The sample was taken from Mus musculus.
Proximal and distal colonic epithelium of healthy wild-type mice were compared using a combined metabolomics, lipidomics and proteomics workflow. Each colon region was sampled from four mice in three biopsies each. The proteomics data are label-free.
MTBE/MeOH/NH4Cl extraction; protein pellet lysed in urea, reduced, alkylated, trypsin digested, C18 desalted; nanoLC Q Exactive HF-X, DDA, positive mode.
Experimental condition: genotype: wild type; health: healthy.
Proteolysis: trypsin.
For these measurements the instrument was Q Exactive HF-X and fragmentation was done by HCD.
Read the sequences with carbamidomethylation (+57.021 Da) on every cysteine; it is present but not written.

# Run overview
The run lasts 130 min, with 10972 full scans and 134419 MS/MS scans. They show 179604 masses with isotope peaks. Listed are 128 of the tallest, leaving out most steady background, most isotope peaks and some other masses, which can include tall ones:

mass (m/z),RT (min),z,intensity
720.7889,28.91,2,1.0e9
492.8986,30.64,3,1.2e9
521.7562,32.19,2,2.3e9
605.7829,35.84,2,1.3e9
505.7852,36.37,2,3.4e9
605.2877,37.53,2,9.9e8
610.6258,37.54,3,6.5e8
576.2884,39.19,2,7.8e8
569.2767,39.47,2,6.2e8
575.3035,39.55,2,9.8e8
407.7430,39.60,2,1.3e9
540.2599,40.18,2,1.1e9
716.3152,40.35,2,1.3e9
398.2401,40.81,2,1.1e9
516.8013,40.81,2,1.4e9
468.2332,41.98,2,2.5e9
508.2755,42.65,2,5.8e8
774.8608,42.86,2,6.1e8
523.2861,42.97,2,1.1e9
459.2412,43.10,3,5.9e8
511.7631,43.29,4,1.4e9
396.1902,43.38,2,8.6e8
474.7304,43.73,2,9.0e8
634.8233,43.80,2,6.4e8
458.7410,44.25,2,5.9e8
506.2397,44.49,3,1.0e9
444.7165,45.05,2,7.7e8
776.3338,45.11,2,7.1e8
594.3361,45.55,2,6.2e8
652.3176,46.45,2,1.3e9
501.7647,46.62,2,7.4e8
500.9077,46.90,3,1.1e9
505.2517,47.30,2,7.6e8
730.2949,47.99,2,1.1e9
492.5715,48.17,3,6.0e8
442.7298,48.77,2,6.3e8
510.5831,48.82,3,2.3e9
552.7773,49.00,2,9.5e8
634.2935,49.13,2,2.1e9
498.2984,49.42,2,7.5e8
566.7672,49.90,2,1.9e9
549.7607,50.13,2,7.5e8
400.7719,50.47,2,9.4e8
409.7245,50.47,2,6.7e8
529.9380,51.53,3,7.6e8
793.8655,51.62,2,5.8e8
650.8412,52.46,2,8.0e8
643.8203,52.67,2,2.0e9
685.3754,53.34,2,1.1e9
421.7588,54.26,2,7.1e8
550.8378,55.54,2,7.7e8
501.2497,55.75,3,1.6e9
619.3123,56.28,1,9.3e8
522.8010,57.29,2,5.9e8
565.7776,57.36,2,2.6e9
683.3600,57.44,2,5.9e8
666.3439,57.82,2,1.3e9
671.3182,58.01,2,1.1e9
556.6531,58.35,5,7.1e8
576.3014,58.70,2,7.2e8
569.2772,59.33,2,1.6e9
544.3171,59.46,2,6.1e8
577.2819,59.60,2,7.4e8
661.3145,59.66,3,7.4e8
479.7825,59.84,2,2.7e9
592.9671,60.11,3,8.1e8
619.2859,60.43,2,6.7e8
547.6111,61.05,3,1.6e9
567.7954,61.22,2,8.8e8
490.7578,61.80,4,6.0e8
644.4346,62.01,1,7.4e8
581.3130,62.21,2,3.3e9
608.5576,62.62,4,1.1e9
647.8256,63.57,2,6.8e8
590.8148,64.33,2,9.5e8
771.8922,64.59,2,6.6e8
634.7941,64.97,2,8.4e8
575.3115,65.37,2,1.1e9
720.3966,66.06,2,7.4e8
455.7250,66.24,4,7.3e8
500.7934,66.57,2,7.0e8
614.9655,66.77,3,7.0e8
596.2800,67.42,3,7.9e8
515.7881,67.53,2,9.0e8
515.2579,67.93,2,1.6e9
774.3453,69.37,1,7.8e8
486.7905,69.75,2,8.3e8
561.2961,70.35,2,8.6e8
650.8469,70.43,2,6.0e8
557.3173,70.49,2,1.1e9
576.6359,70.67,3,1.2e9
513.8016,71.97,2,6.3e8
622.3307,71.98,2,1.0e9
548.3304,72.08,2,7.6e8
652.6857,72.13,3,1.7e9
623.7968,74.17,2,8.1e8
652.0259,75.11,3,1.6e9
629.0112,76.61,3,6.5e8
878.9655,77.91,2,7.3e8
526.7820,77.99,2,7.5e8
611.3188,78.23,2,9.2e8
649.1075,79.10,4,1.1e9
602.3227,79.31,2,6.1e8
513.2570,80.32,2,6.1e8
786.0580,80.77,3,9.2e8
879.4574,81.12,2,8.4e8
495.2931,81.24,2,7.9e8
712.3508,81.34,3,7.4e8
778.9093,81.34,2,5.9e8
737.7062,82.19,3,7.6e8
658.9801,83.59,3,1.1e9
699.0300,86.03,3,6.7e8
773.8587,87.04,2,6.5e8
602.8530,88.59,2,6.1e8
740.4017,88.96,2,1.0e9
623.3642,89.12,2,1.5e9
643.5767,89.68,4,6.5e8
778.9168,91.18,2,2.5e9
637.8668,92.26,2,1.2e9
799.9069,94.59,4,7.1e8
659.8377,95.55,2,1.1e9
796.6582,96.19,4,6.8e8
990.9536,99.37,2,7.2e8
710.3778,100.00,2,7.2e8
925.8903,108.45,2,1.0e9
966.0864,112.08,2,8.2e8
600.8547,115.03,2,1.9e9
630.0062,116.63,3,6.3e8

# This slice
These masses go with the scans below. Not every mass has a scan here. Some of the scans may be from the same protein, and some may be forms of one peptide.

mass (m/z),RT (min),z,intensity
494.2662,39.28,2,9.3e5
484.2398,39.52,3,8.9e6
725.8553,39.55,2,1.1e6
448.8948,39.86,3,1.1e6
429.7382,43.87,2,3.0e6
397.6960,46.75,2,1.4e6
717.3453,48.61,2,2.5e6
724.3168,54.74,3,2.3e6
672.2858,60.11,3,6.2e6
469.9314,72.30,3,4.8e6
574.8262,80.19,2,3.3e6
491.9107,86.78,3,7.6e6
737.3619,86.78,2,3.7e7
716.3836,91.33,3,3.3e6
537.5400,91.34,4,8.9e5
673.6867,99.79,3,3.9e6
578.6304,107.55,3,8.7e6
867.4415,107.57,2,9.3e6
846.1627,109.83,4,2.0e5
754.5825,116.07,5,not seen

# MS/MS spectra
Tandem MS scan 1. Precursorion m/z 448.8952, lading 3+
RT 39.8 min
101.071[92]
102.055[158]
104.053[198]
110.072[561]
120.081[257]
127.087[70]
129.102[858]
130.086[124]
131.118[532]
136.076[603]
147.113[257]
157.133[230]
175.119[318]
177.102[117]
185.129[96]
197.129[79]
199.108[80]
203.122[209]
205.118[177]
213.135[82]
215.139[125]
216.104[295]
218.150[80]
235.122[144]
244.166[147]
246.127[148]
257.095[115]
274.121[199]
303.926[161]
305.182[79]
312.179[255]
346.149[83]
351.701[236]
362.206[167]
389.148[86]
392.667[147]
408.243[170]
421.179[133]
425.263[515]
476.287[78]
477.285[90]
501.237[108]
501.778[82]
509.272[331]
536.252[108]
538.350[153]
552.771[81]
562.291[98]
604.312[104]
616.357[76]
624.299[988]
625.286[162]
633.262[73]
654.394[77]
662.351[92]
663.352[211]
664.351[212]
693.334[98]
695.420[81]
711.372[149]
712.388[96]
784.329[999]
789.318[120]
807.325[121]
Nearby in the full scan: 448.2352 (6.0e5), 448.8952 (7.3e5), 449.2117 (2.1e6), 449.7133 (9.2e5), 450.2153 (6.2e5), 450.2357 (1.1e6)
Ions assigned: y1 +R (175.119); y2 +H (312.179); y3 +L (425.263); y3++ (213.135); y4 +I (538.350); y11++ (604.312); b2 +HP (235.122); b4 +EG (421.179); b6 +PD (633.262); b8 +SS (807.325); y3-NH3 (408.243); b3-H2O (346.149); b8-H2O (789.318); Imm-E (102.055); Imm-H (110.072)
Candidate: HPEGPDSSILHR, 0.99
From: Formylglycine-generating enzyme (Sumf1, Q8R0F3)
Probable co-eluting peptide: LCDFGSAK, 2+, precursor 449.21. Ions: y1 (147.113); y2 (218.150); b2 (274.121); y3 (305.182); y4 (362.206); b3 (389.148); y5 (509.272); y6 (624.299); y7 (784.329)

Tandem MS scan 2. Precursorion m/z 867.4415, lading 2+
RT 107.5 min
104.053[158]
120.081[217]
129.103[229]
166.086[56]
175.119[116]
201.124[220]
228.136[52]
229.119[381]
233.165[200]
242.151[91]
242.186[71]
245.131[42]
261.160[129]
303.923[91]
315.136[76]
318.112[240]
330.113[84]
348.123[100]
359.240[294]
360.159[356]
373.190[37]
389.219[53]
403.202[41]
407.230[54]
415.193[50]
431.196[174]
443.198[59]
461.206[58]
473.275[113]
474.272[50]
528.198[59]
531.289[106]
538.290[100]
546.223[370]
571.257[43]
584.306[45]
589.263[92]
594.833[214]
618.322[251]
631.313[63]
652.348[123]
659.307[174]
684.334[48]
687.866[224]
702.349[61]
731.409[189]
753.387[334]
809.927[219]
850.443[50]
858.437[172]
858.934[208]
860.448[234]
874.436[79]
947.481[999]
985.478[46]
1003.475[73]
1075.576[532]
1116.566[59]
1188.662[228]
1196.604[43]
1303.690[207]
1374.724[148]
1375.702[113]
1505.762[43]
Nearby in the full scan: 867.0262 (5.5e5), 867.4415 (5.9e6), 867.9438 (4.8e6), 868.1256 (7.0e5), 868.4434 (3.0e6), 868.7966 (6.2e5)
Ions assigned: y1 +R (175.119); y3 +LA (359.240); y4 +D (474.272); y5 +G (531.289); y6 +S (618.322); y7 +I (731.409); y8 +E (860.448); y9 +S (947.481); y10 +K (1075.576); y10++ (538.290); y11 +L (1188.662); y11++ (594.833); y12 +D (1303.690); y12++ (652.348); y13 +A (1374.724); y13++ (687.866); y14 +M (1505.762); y14++ (753.387); y15++ +L (809.927); b2 +DL (229.119); b3 +M (360.159); b4 +A (431.196); b5 +D (546.223); b6 +L (659.307); b8 +KS (874.436); b9 +E (1003.475); b10 +I (1116.566); a2 (201.124); a4 (403.202); a6 (631.313); p-H2O++ (858.437); p-NH3++ (858.934); internal LK (242.186); internal LM (245.131); internal MAD (318.112); Imm-M (104.053)
Candidate: DLMADLKSEISGDLAR, 0.99
From: Annexin A6 (Anxa6, P14824)

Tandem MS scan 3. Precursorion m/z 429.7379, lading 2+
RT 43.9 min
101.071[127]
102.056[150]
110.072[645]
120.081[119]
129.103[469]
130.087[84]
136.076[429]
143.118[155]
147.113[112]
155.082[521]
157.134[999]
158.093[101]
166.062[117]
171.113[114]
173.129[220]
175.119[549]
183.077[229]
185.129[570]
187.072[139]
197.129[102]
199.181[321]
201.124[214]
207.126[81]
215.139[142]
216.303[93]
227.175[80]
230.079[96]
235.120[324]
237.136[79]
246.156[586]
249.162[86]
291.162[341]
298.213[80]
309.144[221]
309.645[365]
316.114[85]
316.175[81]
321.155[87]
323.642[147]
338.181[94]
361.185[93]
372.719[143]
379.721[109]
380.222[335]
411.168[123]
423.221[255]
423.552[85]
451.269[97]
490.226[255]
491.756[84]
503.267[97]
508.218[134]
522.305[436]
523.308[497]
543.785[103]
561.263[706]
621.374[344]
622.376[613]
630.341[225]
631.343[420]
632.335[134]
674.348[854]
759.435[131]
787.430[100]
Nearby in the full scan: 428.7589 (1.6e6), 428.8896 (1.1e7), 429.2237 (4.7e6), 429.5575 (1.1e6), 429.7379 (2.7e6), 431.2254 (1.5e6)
Ions assigned: y1 +R (175.119); y2 +A (246.156); y3 +D (361.185); y4 +E (490.226); y5 +A (561.263); y6 +L (674.348); y7 +L (787.430); b2 +AL (185.129); b3 +L (298.213); y1-NH3 (158.093); a2 (157.134); internal AED (316.114); Imm-E (102.056)
Candidate: ALLAEDAR, 0.99
From: FAST kinase domain-containing protein 4 (Tbrg4, Q91YM4)

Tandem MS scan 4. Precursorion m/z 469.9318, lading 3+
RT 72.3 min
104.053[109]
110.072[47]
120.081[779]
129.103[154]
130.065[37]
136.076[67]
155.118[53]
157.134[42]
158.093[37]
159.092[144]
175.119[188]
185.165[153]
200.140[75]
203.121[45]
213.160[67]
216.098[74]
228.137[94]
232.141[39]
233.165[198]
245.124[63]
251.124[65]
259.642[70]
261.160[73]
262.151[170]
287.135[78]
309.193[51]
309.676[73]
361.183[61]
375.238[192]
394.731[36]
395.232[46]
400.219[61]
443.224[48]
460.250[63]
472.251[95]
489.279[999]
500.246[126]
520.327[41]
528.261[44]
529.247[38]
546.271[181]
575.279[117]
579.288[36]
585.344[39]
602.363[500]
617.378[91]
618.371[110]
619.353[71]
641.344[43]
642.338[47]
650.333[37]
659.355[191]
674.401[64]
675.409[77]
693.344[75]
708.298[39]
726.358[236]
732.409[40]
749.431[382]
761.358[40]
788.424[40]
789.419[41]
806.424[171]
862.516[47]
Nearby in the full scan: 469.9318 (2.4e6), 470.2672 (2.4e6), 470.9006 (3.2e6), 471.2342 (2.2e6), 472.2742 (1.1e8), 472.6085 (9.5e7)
Ions assigned: y1 +R (175.119); y2 +S (262.151); y3 +I (375.238); y4 +N (489.279); y5 +I (602.363); y6 +F (749.431); y7 +I (862.516); b5 (546.271); b6 +I (659.355); b7 +F (806.424); y1-NH3 (158.093); y2-NH3 (245.124); y4-NH3 (472.251); y6-NH3 (732.409); b5-H2O (528.261); b5-NH3 (529.247); b6-H2O (641.344); internal IN-CO (200.140); internal NT (216.098); internal IN (228.137); internal IF-CO (233.165); internal IF (261.160); internal NTA (287.135); internal NTAI (400.219); Imm-M (104.053); Imm-F (120.081)
Candidate: MKNTAIFINISR, 0.98
From: Glyoxylate reductase/hydroxypyruvate reductase (Grhpr, Q91Z53)
Probable co-eluting peptide: GKGIYMWDVEGR, 3+, precursor 470.90. Ions: y2 (232.141); y3 (361.183); y4 (460.250); y5 (575.279); b6 (650.333); y6 (761.358)

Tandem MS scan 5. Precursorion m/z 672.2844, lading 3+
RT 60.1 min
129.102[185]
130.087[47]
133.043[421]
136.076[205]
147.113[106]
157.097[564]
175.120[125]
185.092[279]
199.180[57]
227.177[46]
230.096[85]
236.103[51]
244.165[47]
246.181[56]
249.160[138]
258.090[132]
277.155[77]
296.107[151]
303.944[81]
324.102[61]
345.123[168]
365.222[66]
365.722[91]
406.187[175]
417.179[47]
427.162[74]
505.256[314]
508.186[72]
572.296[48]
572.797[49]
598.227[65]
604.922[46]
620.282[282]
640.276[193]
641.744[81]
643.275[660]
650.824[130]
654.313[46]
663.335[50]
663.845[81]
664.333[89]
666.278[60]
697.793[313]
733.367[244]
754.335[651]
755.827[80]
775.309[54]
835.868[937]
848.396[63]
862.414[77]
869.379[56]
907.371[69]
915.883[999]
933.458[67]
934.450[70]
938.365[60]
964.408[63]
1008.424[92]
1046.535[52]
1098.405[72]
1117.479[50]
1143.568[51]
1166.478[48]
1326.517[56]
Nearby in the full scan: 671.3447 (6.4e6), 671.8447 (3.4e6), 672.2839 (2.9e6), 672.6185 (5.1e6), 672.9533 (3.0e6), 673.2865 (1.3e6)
Ions assigned: y1 +R (175.120); y3 +AC (406.187); y4 +V (505.256); y5 +D (620.282); y6 +L (733.367); y7 +D (848.396); y8 +C (1008.424); y10++ +RD (640.276); y11++ +D (697.793); y12++ +I (754.335); y13++ +Y (835.868); y14++ +C (915.883); y15++ +P (964.408); y15+++ (643.275); b2 +SP (185.092); b3 +C (345.123); b4 +Y (508.186); b10++ (641.744); y14-NH3++ (907.371); a2 (157.097); p-H2O+++ (666.278); internal PC-CO (230.096); internal YI-CO (249.160); internal PC (258.090); internal YI (277.155); internal CY-CO (296.107); internal CY (324.102); Imm-C(cam) (133.043); Imm-Y (136.076)
Candidate: SPCYIDRDCDLDVACR, 0.99
From: Aldehyde dehydrogenase family 3 member A2 (Aldh3a2, P47740)

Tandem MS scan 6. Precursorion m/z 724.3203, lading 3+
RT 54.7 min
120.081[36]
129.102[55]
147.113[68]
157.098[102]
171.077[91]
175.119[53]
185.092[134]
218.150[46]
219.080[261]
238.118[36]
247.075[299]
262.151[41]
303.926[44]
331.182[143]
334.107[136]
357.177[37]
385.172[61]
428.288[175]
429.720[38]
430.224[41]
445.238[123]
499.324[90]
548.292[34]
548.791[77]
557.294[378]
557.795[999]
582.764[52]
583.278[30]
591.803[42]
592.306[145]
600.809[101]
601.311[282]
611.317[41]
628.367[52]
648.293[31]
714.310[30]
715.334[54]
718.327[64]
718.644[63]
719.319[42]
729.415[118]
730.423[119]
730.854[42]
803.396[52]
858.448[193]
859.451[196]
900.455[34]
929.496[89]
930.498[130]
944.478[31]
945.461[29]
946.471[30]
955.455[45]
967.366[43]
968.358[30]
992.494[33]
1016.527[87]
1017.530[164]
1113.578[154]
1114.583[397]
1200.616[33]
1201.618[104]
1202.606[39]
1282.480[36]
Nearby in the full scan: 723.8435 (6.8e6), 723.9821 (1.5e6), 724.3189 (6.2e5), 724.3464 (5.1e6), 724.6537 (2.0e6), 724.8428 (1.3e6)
Relative to scan 5, the neutral mass is about 156.11 Da heavier. Shared peaks include that scan's b2 and y1. Moved by the same mass, divided by the ion's charge: that scan's y10++ to 718.327 (y11++ here).
Ions assigned: y1 +R (175.119); y5++ (331.182); y7++ +LD (445.238); y9++ +CD (582.764); y11++ +RD (718.327); b2 +SP (185.092); b10 (1282.480); a2 (157.098); p-NH3+++ (718.644)
Candidate: SPCYIDRDCDLDVACRR, 0.90
From: Aldehyde dehydrogenase family 3 member A2 (Aldh3a2, P47740)
Probable co-eluting peptide: DMSPSAETEAPLAK, 2+, precursor 723.84. Ions: y1 (147.113); y2 (218.150); b2 (247.075); b3 (334.107); y4 (428.288); y5 (499.324); y6 (628.367); y7 (729.415); y9 (929.496); y10 (1016.527); y11 (1113.578); y12 (1200.616)

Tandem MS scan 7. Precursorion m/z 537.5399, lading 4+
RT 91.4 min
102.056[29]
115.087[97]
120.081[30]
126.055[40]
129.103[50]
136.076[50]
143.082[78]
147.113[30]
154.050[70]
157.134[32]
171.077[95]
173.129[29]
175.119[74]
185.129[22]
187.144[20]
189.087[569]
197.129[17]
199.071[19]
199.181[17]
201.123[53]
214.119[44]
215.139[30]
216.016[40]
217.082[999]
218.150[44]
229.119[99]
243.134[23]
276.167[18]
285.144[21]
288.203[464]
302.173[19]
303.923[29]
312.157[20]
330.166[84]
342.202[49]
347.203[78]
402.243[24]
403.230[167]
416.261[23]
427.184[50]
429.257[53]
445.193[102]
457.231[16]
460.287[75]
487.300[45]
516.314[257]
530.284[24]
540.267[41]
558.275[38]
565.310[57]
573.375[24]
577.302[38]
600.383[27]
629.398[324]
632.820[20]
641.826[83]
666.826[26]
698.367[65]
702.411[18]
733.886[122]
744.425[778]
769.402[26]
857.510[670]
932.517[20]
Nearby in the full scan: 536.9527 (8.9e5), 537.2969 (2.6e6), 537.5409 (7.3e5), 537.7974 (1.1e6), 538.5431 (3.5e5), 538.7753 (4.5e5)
Ions assigned: y1 +R (175.119); y2 +T (276.167); y3 +A (347.203); y4 +L (460.287); y5 +I (573.375); y6 +E (702.411); b13++ (666.826); Imm-E (102.056)
Candidate: KAMEGAGTDEKTLIEILATR, 0.90
From: Annexin A6 (Anxa6, P14824)
Probable co-eluting peptide: SELDLLDIR, 2+, precursor 537.30. Ions: b2 (217.082); y2 (288.203); b3 (330.166); y3 (403.230); b4 (445.193); y4 (516.314); b5 (558.275); y5 (629.398); y6 (744.425); y7 (857.510)

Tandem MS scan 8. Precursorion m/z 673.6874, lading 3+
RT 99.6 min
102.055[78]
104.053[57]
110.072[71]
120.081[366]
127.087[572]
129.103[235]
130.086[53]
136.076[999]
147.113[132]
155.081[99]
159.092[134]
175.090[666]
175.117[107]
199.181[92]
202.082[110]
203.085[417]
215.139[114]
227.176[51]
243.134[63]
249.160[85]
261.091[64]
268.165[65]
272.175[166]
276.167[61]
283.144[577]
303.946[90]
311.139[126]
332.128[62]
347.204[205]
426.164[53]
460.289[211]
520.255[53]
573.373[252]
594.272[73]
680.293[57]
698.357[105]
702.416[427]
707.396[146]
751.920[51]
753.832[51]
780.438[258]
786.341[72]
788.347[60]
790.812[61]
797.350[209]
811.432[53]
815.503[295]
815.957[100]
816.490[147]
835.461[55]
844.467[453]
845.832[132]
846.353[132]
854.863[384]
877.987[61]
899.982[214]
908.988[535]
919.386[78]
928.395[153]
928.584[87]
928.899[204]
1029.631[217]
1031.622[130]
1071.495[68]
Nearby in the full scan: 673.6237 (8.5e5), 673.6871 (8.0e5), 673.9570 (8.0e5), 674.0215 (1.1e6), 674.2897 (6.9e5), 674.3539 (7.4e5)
Compared with scan 7, this peptide measures about 128.09 Da lighter. Recurring here: scan 7's y1, y2, y3, y4, y5 and y6.
Ions assigned: y1 +R (175.117); y2 +T (276.167); y3 +A (347.204); y4 +L (460.289); y5 +I (573.373); y6 +E (702.416); y7 +I (815.503); y8 +L (928.584); y9 +T (1029.631); y13++ (751.920); y14++ +G (780.438); y15++ +A (815.957); y16++ +G (844.467); y17++ +E (908.988); b2 +AM (203.085); b3 +E (332.128); y16-H2O++ (835.461); y17-H2O++ (899.982); b12-NH3++ (594.272); a2 (175.090); internal LI-CO (199.181); internal TL (215.139); internal LI (227.176); internal IE (243.134); internal ME (261.091); Imm-E (102.055); Imm-M (104.053)
Candidate: AMEGAGTDEKTLIEILATR, 0.99
From: Annexin A6 (Anxa6, P14824)

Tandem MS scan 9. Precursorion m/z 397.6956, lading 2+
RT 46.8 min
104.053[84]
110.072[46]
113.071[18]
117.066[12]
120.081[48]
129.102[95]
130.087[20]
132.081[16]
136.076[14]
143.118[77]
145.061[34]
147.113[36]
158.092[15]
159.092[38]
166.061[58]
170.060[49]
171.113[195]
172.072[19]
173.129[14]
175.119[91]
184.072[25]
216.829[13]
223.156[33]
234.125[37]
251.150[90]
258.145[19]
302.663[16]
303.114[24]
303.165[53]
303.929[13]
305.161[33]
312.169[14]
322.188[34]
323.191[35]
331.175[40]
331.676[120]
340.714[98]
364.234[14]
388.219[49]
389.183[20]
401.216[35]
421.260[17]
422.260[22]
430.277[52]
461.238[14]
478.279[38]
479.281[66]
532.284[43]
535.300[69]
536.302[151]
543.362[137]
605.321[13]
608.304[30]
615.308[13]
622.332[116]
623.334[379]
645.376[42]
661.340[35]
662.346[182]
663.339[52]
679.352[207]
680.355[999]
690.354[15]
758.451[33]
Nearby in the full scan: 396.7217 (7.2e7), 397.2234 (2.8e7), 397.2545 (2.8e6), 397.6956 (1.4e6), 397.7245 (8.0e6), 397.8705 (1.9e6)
Ions assigned: y1 +R (175.119); b2 +KE (258.145); b3 +M (389.183); y1-NH3 (158.092); Imm-M (104.053)
Candidate: KEMSGSR, 0.35 / GDSFVGGR, 0.15
Another sequence also explains some of the peaks.
From: PDZ domain-containing protein 2 (Pdzd2, E9Q1M1), if the peptide is right
Probable co-eluting peptide: IGSGGVFR, 2+, precursor 396.72. Ions: b2 (171.113); y2 (322.188); y4 (478.279); y5 (535.300); y6 (622.332); y7 (679.352)

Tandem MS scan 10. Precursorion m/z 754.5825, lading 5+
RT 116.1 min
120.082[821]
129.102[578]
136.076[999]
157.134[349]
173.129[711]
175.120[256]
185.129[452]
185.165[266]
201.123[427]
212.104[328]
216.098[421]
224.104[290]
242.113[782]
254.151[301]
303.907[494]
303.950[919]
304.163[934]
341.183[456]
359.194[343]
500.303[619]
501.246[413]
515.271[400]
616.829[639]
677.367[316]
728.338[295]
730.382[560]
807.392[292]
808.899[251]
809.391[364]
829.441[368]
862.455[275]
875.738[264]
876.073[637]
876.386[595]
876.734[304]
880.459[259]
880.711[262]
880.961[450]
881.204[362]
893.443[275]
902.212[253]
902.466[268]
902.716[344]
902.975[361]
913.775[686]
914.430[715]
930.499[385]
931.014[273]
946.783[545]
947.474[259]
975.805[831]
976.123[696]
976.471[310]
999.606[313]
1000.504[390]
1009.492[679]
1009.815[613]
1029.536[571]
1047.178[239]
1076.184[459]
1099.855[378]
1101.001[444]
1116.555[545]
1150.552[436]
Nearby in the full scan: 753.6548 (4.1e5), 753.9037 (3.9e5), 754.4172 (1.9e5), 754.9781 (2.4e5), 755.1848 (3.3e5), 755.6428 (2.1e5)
Ions assigned: y1 +R (175.120); y2 +E (304.163); y8 (1000.504); y13++ (808.899); y15++ +PN (914.430); y18++ +KEF (1116.555); y21+++ +YDD (875.738); b4 (359.194); b3-H2O (242.113); b4-H2O (341.183); Imm-F (120.082); Imm-Y (136.076); y21+++ isotope (876.073)
Candidate: GTTVIASLTSVLYDDKEFPNPEKFDPSHFLDER via the M+1 peak, 0.90
From: unspecific monooxygenase (Cyp2c65, Q148B1)

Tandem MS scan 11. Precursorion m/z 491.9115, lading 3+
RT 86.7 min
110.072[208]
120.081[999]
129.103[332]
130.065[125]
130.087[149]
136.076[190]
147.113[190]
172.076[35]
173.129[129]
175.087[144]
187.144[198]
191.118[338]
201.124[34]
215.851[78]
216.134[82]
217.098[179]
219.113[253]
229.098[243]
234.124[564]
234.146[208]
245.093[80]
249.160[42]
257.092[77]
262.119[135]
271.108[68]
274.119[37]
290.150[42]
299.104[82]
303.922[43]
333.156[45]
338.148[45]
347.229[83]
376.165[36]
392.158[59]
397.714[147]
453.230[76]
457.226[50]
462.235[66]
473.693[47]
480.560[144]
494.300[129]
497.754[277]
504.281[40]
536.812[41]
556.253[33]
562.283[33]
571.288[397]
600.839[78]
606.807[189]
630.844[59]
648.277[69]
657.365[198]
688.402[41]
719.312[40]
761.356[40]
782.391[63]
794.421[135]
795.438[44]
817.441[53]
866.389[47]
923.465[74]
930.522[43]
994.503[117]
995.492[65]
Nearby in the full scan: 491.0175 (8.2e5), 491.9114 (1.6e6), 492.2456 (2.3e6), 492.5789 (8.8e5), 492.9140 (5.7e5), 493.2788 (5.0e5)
Ions assigned: y1 +K (147.113); y2 +S (234.146); y3 +L (347.229); y4 +F (494.300); y5 +Y (657.365); y6 +H (794.421); y6++ (397.714); y7 +E (923.465); y7++ (462.235); y8 +A (994.503); y8++ (497.754); y9++ +F (571.288); y10++ +A (606.807); b2 +NF (262.119); b3 +A (333.156); y1-H2O (129.103); y1-NH3 (130.087); y2-H2O (216.134); y7-H2O++ (453.230); y9-H2O++ (562.283); b2-NH3 (245.093); a2 (234.124); internal LS-CO (173.129); internal FA-CO (191.118); internal LS (201.124); internal FA (219.113); internal AFA (290.150); internal AEH (338.148); Imm-H (110.072); Imm-F (120.081); Imm-Y (136.076)
Candidate: NFAFAEHYFLSK, 0.99
From: unspecific monooxygenase (Cyp2c65, Q148B1)

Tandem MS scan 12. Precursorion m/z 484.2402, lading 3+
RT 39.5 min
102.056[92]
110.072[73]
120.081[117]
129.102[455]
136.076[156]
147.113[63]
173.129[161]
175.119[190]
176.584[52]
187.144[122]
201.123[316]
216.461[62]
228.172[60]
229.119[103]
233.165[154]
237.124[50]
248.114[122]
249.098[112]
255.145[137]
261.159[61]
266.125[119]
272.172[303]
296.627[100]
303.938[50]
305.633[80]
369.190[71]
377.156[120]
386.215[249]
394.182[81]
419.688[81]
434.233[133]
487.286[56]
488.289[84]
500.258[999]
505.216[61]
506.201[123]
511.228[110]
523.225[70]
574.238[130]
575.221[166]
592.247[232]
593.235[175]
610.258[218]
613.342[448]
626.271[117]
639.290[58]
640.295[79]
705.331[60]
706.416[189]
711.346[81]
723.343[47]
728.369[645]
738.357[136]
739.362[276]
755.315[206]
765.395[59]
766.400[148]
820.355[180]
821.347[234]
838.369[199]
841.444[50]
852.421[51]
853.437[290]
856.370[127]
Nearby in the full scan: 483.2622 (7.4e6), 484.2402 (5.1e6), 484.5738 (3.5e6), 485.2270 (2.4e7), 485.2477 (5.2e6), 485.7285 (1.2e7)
Ions assigned: y1 +R (175.119); y2 +P (272.172); y3 +N (386.215); y4 +N (500.258); y5 +I (613.342); y6 +D (728.369); b2 +QH (266.125); b3 +Q (394.182); b4 +E (523.225); b5 +S (610.258); b5++ (305.633); b6 +L (723.343); b7 +D (838.369); b7++ (419.688); y2-NH3 (255.145); y3-NH3 (369.190); y6-NH3 (711.346); b2-H2O (248.114); b2-NH3 (249.098); b3-NH3 (377.156); b4-H2O (505.216); b4-NH3 (506.201); b5-H2O (592.247); b5-NH3 (593.235); b5-H2O++ (296.627); b6-H2O (705.331); b7-H2O (820.355); b7-NH3 (821.347); internal SL-CO (173.129); internal SL (201.123); internal LD (229.119); Imm-E (102.056); Imm-H (110.072)
Candidate: QHQESLDINNPR, 0.99
From: unspecific monooxygenase (Cyp2c65, Q148B1)

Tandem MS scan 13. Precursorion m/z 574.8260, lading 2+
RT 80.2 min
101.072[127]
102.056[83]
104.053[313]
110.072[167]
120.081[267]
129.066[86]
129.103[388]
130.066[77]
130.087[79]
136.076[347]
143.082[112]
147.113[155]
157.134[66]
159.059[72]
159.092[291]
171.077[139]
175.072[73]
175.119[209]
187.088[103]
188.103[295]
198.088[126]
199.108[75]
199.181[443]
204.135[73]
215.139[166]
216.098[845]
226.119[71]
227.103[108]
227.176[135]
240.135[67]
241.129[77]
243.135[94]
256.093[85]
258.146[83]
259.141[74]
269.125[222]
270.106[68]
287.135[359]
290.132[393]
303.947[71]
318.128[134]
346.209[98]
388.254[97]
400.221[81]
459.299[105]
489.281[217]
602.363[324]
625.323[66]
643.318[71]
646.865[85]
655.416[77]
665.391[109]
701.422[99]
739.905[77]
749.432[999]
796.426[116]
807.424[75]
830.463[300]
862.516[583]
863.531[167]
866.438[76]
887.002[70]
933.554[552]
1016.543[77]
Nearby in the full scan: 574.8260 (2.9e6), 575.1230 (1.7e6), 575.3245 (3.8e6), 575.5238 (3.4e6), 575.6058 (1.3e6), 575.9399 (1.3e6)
Relative to scan 4, this peptide measures about 259.14 Da lighter. Shared peaks include scan 4's y1, y4, y5, y6 and y7. Shifted by that mass: that scan's b5 to 287.135 (b3 here), b6 to 400.221 (b4 here).
Ions assigned: y1 +R (175.119); y4 +NIS (489.281); y5 +I (602.363); y6 +F (749.432); y7 +I (862.516); y8 +A (933.554); b2 +NT (216.098); b3 +A (287.135); b4 +I (400.221); b2-H2O (198.088); b3-H2O (269.125); b3-NH3 (270.106); a2 (188.103); a3 (259.141); Imm-F (120.081)
Candidate: NTAIFINISR, 0.99
From: Glyoxylate reductase/hydroxypyruvate reductase (Grhpr, Q91Z53)

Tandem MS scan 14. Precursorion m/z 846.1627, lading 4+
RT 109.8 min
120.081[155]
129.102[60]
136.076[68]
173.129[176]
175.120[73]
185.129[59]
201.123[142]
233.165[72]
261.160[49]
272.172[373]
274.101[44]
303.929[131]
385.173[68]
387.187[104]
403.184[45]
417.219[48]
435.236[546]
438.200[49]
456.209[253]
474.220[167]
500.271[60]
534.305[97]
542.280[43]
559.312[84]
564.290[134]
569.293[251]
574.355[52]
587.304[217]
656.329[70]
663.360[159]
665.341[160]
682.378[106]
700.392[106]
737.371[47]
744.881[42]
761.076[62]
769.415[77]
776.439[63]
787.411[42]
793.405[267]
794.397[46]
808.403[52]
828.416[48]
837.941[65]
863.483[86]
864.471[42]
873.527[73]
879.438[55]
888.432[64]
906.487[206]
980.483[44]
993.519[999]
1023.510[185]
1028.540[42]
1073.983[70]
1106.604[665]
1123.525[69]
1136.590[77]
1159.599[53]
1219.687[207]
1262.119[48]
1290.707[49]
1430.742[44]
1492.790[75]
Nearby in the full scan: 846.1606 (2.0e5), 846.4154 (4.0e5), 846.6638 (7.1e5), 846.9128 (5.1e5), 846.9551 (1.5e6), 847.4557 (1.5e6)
Ions assigned: y1 +R (175.120); y3 +QN (417.219); y4 +F (564.290); y5 +V (663.360); y6 +I (776.439); y7 +S (863.483); y8 +C (1023.510); y9 +I (1136.590); b16++ (888.432); b19++ +PCN (1073.983); b20++ +V (1123.525); b16-H2O++ (879.438); Imm-F (120.081)
Candidate: KTKGEPCDPTFILGCAPCNVICSIVFQNR, 0.90
From: unspecific monooxygenase (Cyp2c65, Q148B1)
Probable co-eluting peptide: SLSDALISLQMVYPR, 2+, precursor 846.95. Ions: b2 (201.123); y2 (272.172); b4 (403.184); y3 (435.236); b5 (474.220); y4 (534.305); b6 (587.304); y5 (665.341); b7 (700.392); y6 (793.405); y7 (906.487); y8 (993.519); y9 (1106.604); b11 (1159.599); y10 (1219.687); y13 (1492.790)

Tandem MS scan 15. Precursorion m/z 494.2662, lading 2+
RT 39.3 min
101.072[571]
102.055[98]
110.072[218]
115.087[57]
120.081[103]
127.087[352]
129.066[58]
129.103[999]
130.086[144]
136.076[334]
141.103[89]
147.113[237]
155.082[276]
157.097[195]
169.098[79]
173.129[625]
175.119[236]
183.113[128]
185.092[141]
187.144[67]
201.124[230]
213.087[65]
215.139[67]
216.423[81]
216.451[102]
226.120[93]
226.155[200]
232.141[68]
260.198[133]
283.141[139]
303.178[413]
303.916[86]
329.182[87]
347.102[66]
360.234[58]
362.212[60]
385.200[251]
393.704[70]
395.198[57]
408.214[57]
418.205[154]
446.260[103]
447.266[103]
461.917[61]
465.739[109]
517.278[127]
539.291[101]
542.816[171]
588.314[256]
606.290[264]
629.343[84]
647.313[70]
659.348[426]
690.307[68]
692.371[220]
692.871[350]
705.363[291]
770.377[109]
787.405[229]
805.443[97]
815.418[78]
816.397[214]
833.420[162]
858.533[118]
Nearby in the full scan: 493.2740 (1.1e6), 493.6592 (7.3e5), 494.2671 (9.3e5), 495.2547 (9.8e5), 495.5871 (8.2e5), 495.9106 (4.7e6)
Ions assigned: y1 +R (175.119); y2 +Q (303.178); y3 +D (418.205); y4 +V (517.278); y5 +A (588.314); y6 +A (659.348); y7 +Q (787.405); b2 +SL (201.124); b3 +Q (329.182); y7-NH3 (770.377); y7-H2O++ (385.200); b2-H2O (183.113); a2 (173.129); Imm-Q (101.072)
Candidate: SLQAAVDQR, 0.99
From: Vimentin-type intermediate filament-associated coiled-coil protein (Vmac, Q8BP01)
Probable co-eluting peptide: GPQVCGELK, 2+, precursor 494.25. Ions: y1 (147.113); b2 (155.082); y2 (260.198); b3 (283.141); y4 (446.260); y5 (606.290); y6 (705.363); y7 (833.420)

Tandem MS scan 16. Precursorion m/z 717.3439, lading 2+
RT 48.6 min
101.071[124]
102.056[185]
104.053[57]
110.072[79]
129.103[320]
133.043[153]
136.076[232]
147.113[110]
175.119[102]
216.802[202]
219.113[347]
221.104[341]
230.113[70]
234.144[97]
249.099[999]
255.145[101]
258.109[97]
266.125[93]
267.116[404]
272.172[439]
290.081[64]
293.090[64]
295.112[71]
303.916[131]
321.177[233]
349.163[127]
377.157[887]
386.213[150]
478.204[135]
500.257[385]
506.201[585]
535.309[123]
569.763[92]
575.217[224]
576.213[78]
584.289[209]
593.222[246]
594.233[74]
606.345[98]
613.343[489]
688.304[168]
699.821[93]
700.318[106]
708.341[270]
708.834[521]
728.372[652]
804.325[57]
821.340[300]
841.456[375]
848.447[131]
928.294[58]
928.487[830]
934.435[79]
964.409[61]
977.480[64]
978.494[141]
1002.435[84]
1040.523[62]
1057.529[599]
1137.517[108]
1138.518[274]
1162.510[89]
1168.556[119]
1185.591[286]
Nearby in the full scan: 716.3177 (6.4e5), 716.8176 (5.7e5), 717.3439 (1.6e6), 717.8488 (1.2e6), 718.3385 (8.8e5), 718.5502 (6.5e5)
Against scan 12, the neutral mass is about 17.03 Da lighter. Recurring here: that scan's y1, y2, y3, y4, y5 and y6. Moved by the same mass: that scan's b2 to 249.099, b3 to 377.157, b4 to 506.201, b7 to 821.340.
Ions assigned: y1 +R (175.119); y2 +P (272.172); y3 +N (386.213); y4 +N (500.257); y5 +I (613.343); y6 +D (728.372); y7 +L (841.456); y8 +S (928.487); y9 +E (1057.529); y10 +Q (1185.591); b2 +(-17.03)-QH (249.099); b3 +Q (377.157); b4 +E (506.201); b7 +SLD (821.340); b8 +I (934.435); b10 +NN (1162.510); y2-NH3 (255.145); y10-NH3 (1168.556); y10-H2O++ (584.289); b5-H2O (575.217); b5-NH3 (576.213); b6-H2O (688.304); b7-NH3 (804.325); a2 (221.104); a3 (349.163); a4 (478.204); p-H2O++ (708.341); p-NH3++ (708.834); internal QE-CO (230.113); internal QE (258.109); internal HQ (266.125); Imm-Q (101.071); Imm-E (102.056); Imm-H (110.072)
Candidate: (-17.03)-QHQESLDINNPR, 0.99
From: unspecific monooxygenase (Cyp2c65, Q148B1)

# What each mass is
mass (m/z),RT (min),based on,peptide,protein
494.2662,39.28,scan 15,SLQAAVDQR,Vmac
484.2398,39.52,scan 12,QHQESLDINNPR,Cyp2c65
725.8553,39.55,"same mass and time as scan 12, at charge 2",QHQESLDINNPR,Cyp2c65
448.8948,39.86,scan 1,HPEGPDSSILHR,Sumf1
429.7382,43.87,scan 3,ALLAEDAR,Tbrg4
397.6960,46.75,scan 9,KEMSGSR (only a guess),"Pdzd2, if the peptide is right"
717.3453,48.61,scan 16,(-17.03)-QHQESLDINNPR,Cyp2c65
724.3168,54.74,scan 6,SPCYIDRDCDLDVACRR,Aldh3a2
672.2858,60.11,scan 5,SPCYIDRDCDLDVACR,Aldh3a2
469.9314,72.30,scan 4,MKNTAIFINISR,Grhpr
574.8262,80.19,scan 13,NTAIFINISR,Grhpr
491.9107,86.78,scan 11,NFAFAEHYFLSK,Cyp2c65
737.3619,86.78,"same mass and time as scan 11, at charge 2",NFAFAEHYFLSK,Cyp2c65
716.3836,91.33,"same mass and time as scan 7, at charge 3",KAMEGAGTDEKTLIEILATR,Anxa6
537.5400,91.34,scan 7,KAMEGAGTDEKTLIEILATR,Anxa6
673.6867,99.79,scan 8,AMEGAGTDEKTLIEILATR,Anxa6
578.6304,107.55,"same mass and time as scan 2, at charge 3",DLMADLKSEISGDLAR,Anxa6
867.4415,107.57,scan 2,DLMADLKSEISGDLAR,Anxa6
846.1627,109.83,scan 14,KTKGEPCDPTFILGCAPCNVICSIVFQNR,Cyp2c65
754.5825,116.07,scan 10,GTTVIASLTSVLYDDKEFPNPEKFDPSHFLDER via the M+1 peak,Cyp2c65

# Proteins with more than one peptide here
- Scans 2, 7 and 8: 3 peptides of Annexin A6 (Anxa6, P14824). These scans cover residues 412-427 and 446-465 of its 673 residues.
- Scans 4 and 13: 2 peptides of Glyoxylate reductase/hydroxypyruvate reductase (Grhpr, Q91Z53). These scans cover residues 234-245 of its 328 residues.
- Scans 5 and 6: 2 peptides of Aldehyde dehydrogenase family 3 member A2 (Aldh3a2, P47740). These scans cover residues 212-228 of its 484 residues.
- Scans 10, 11, 12, 14 and 16: 4 peptides of unspecific monooxygenase (Cyp2c65, Q148B1). These scans cover residues 158-186, 236-247, 250-261 and 384-416 of its 490 residues.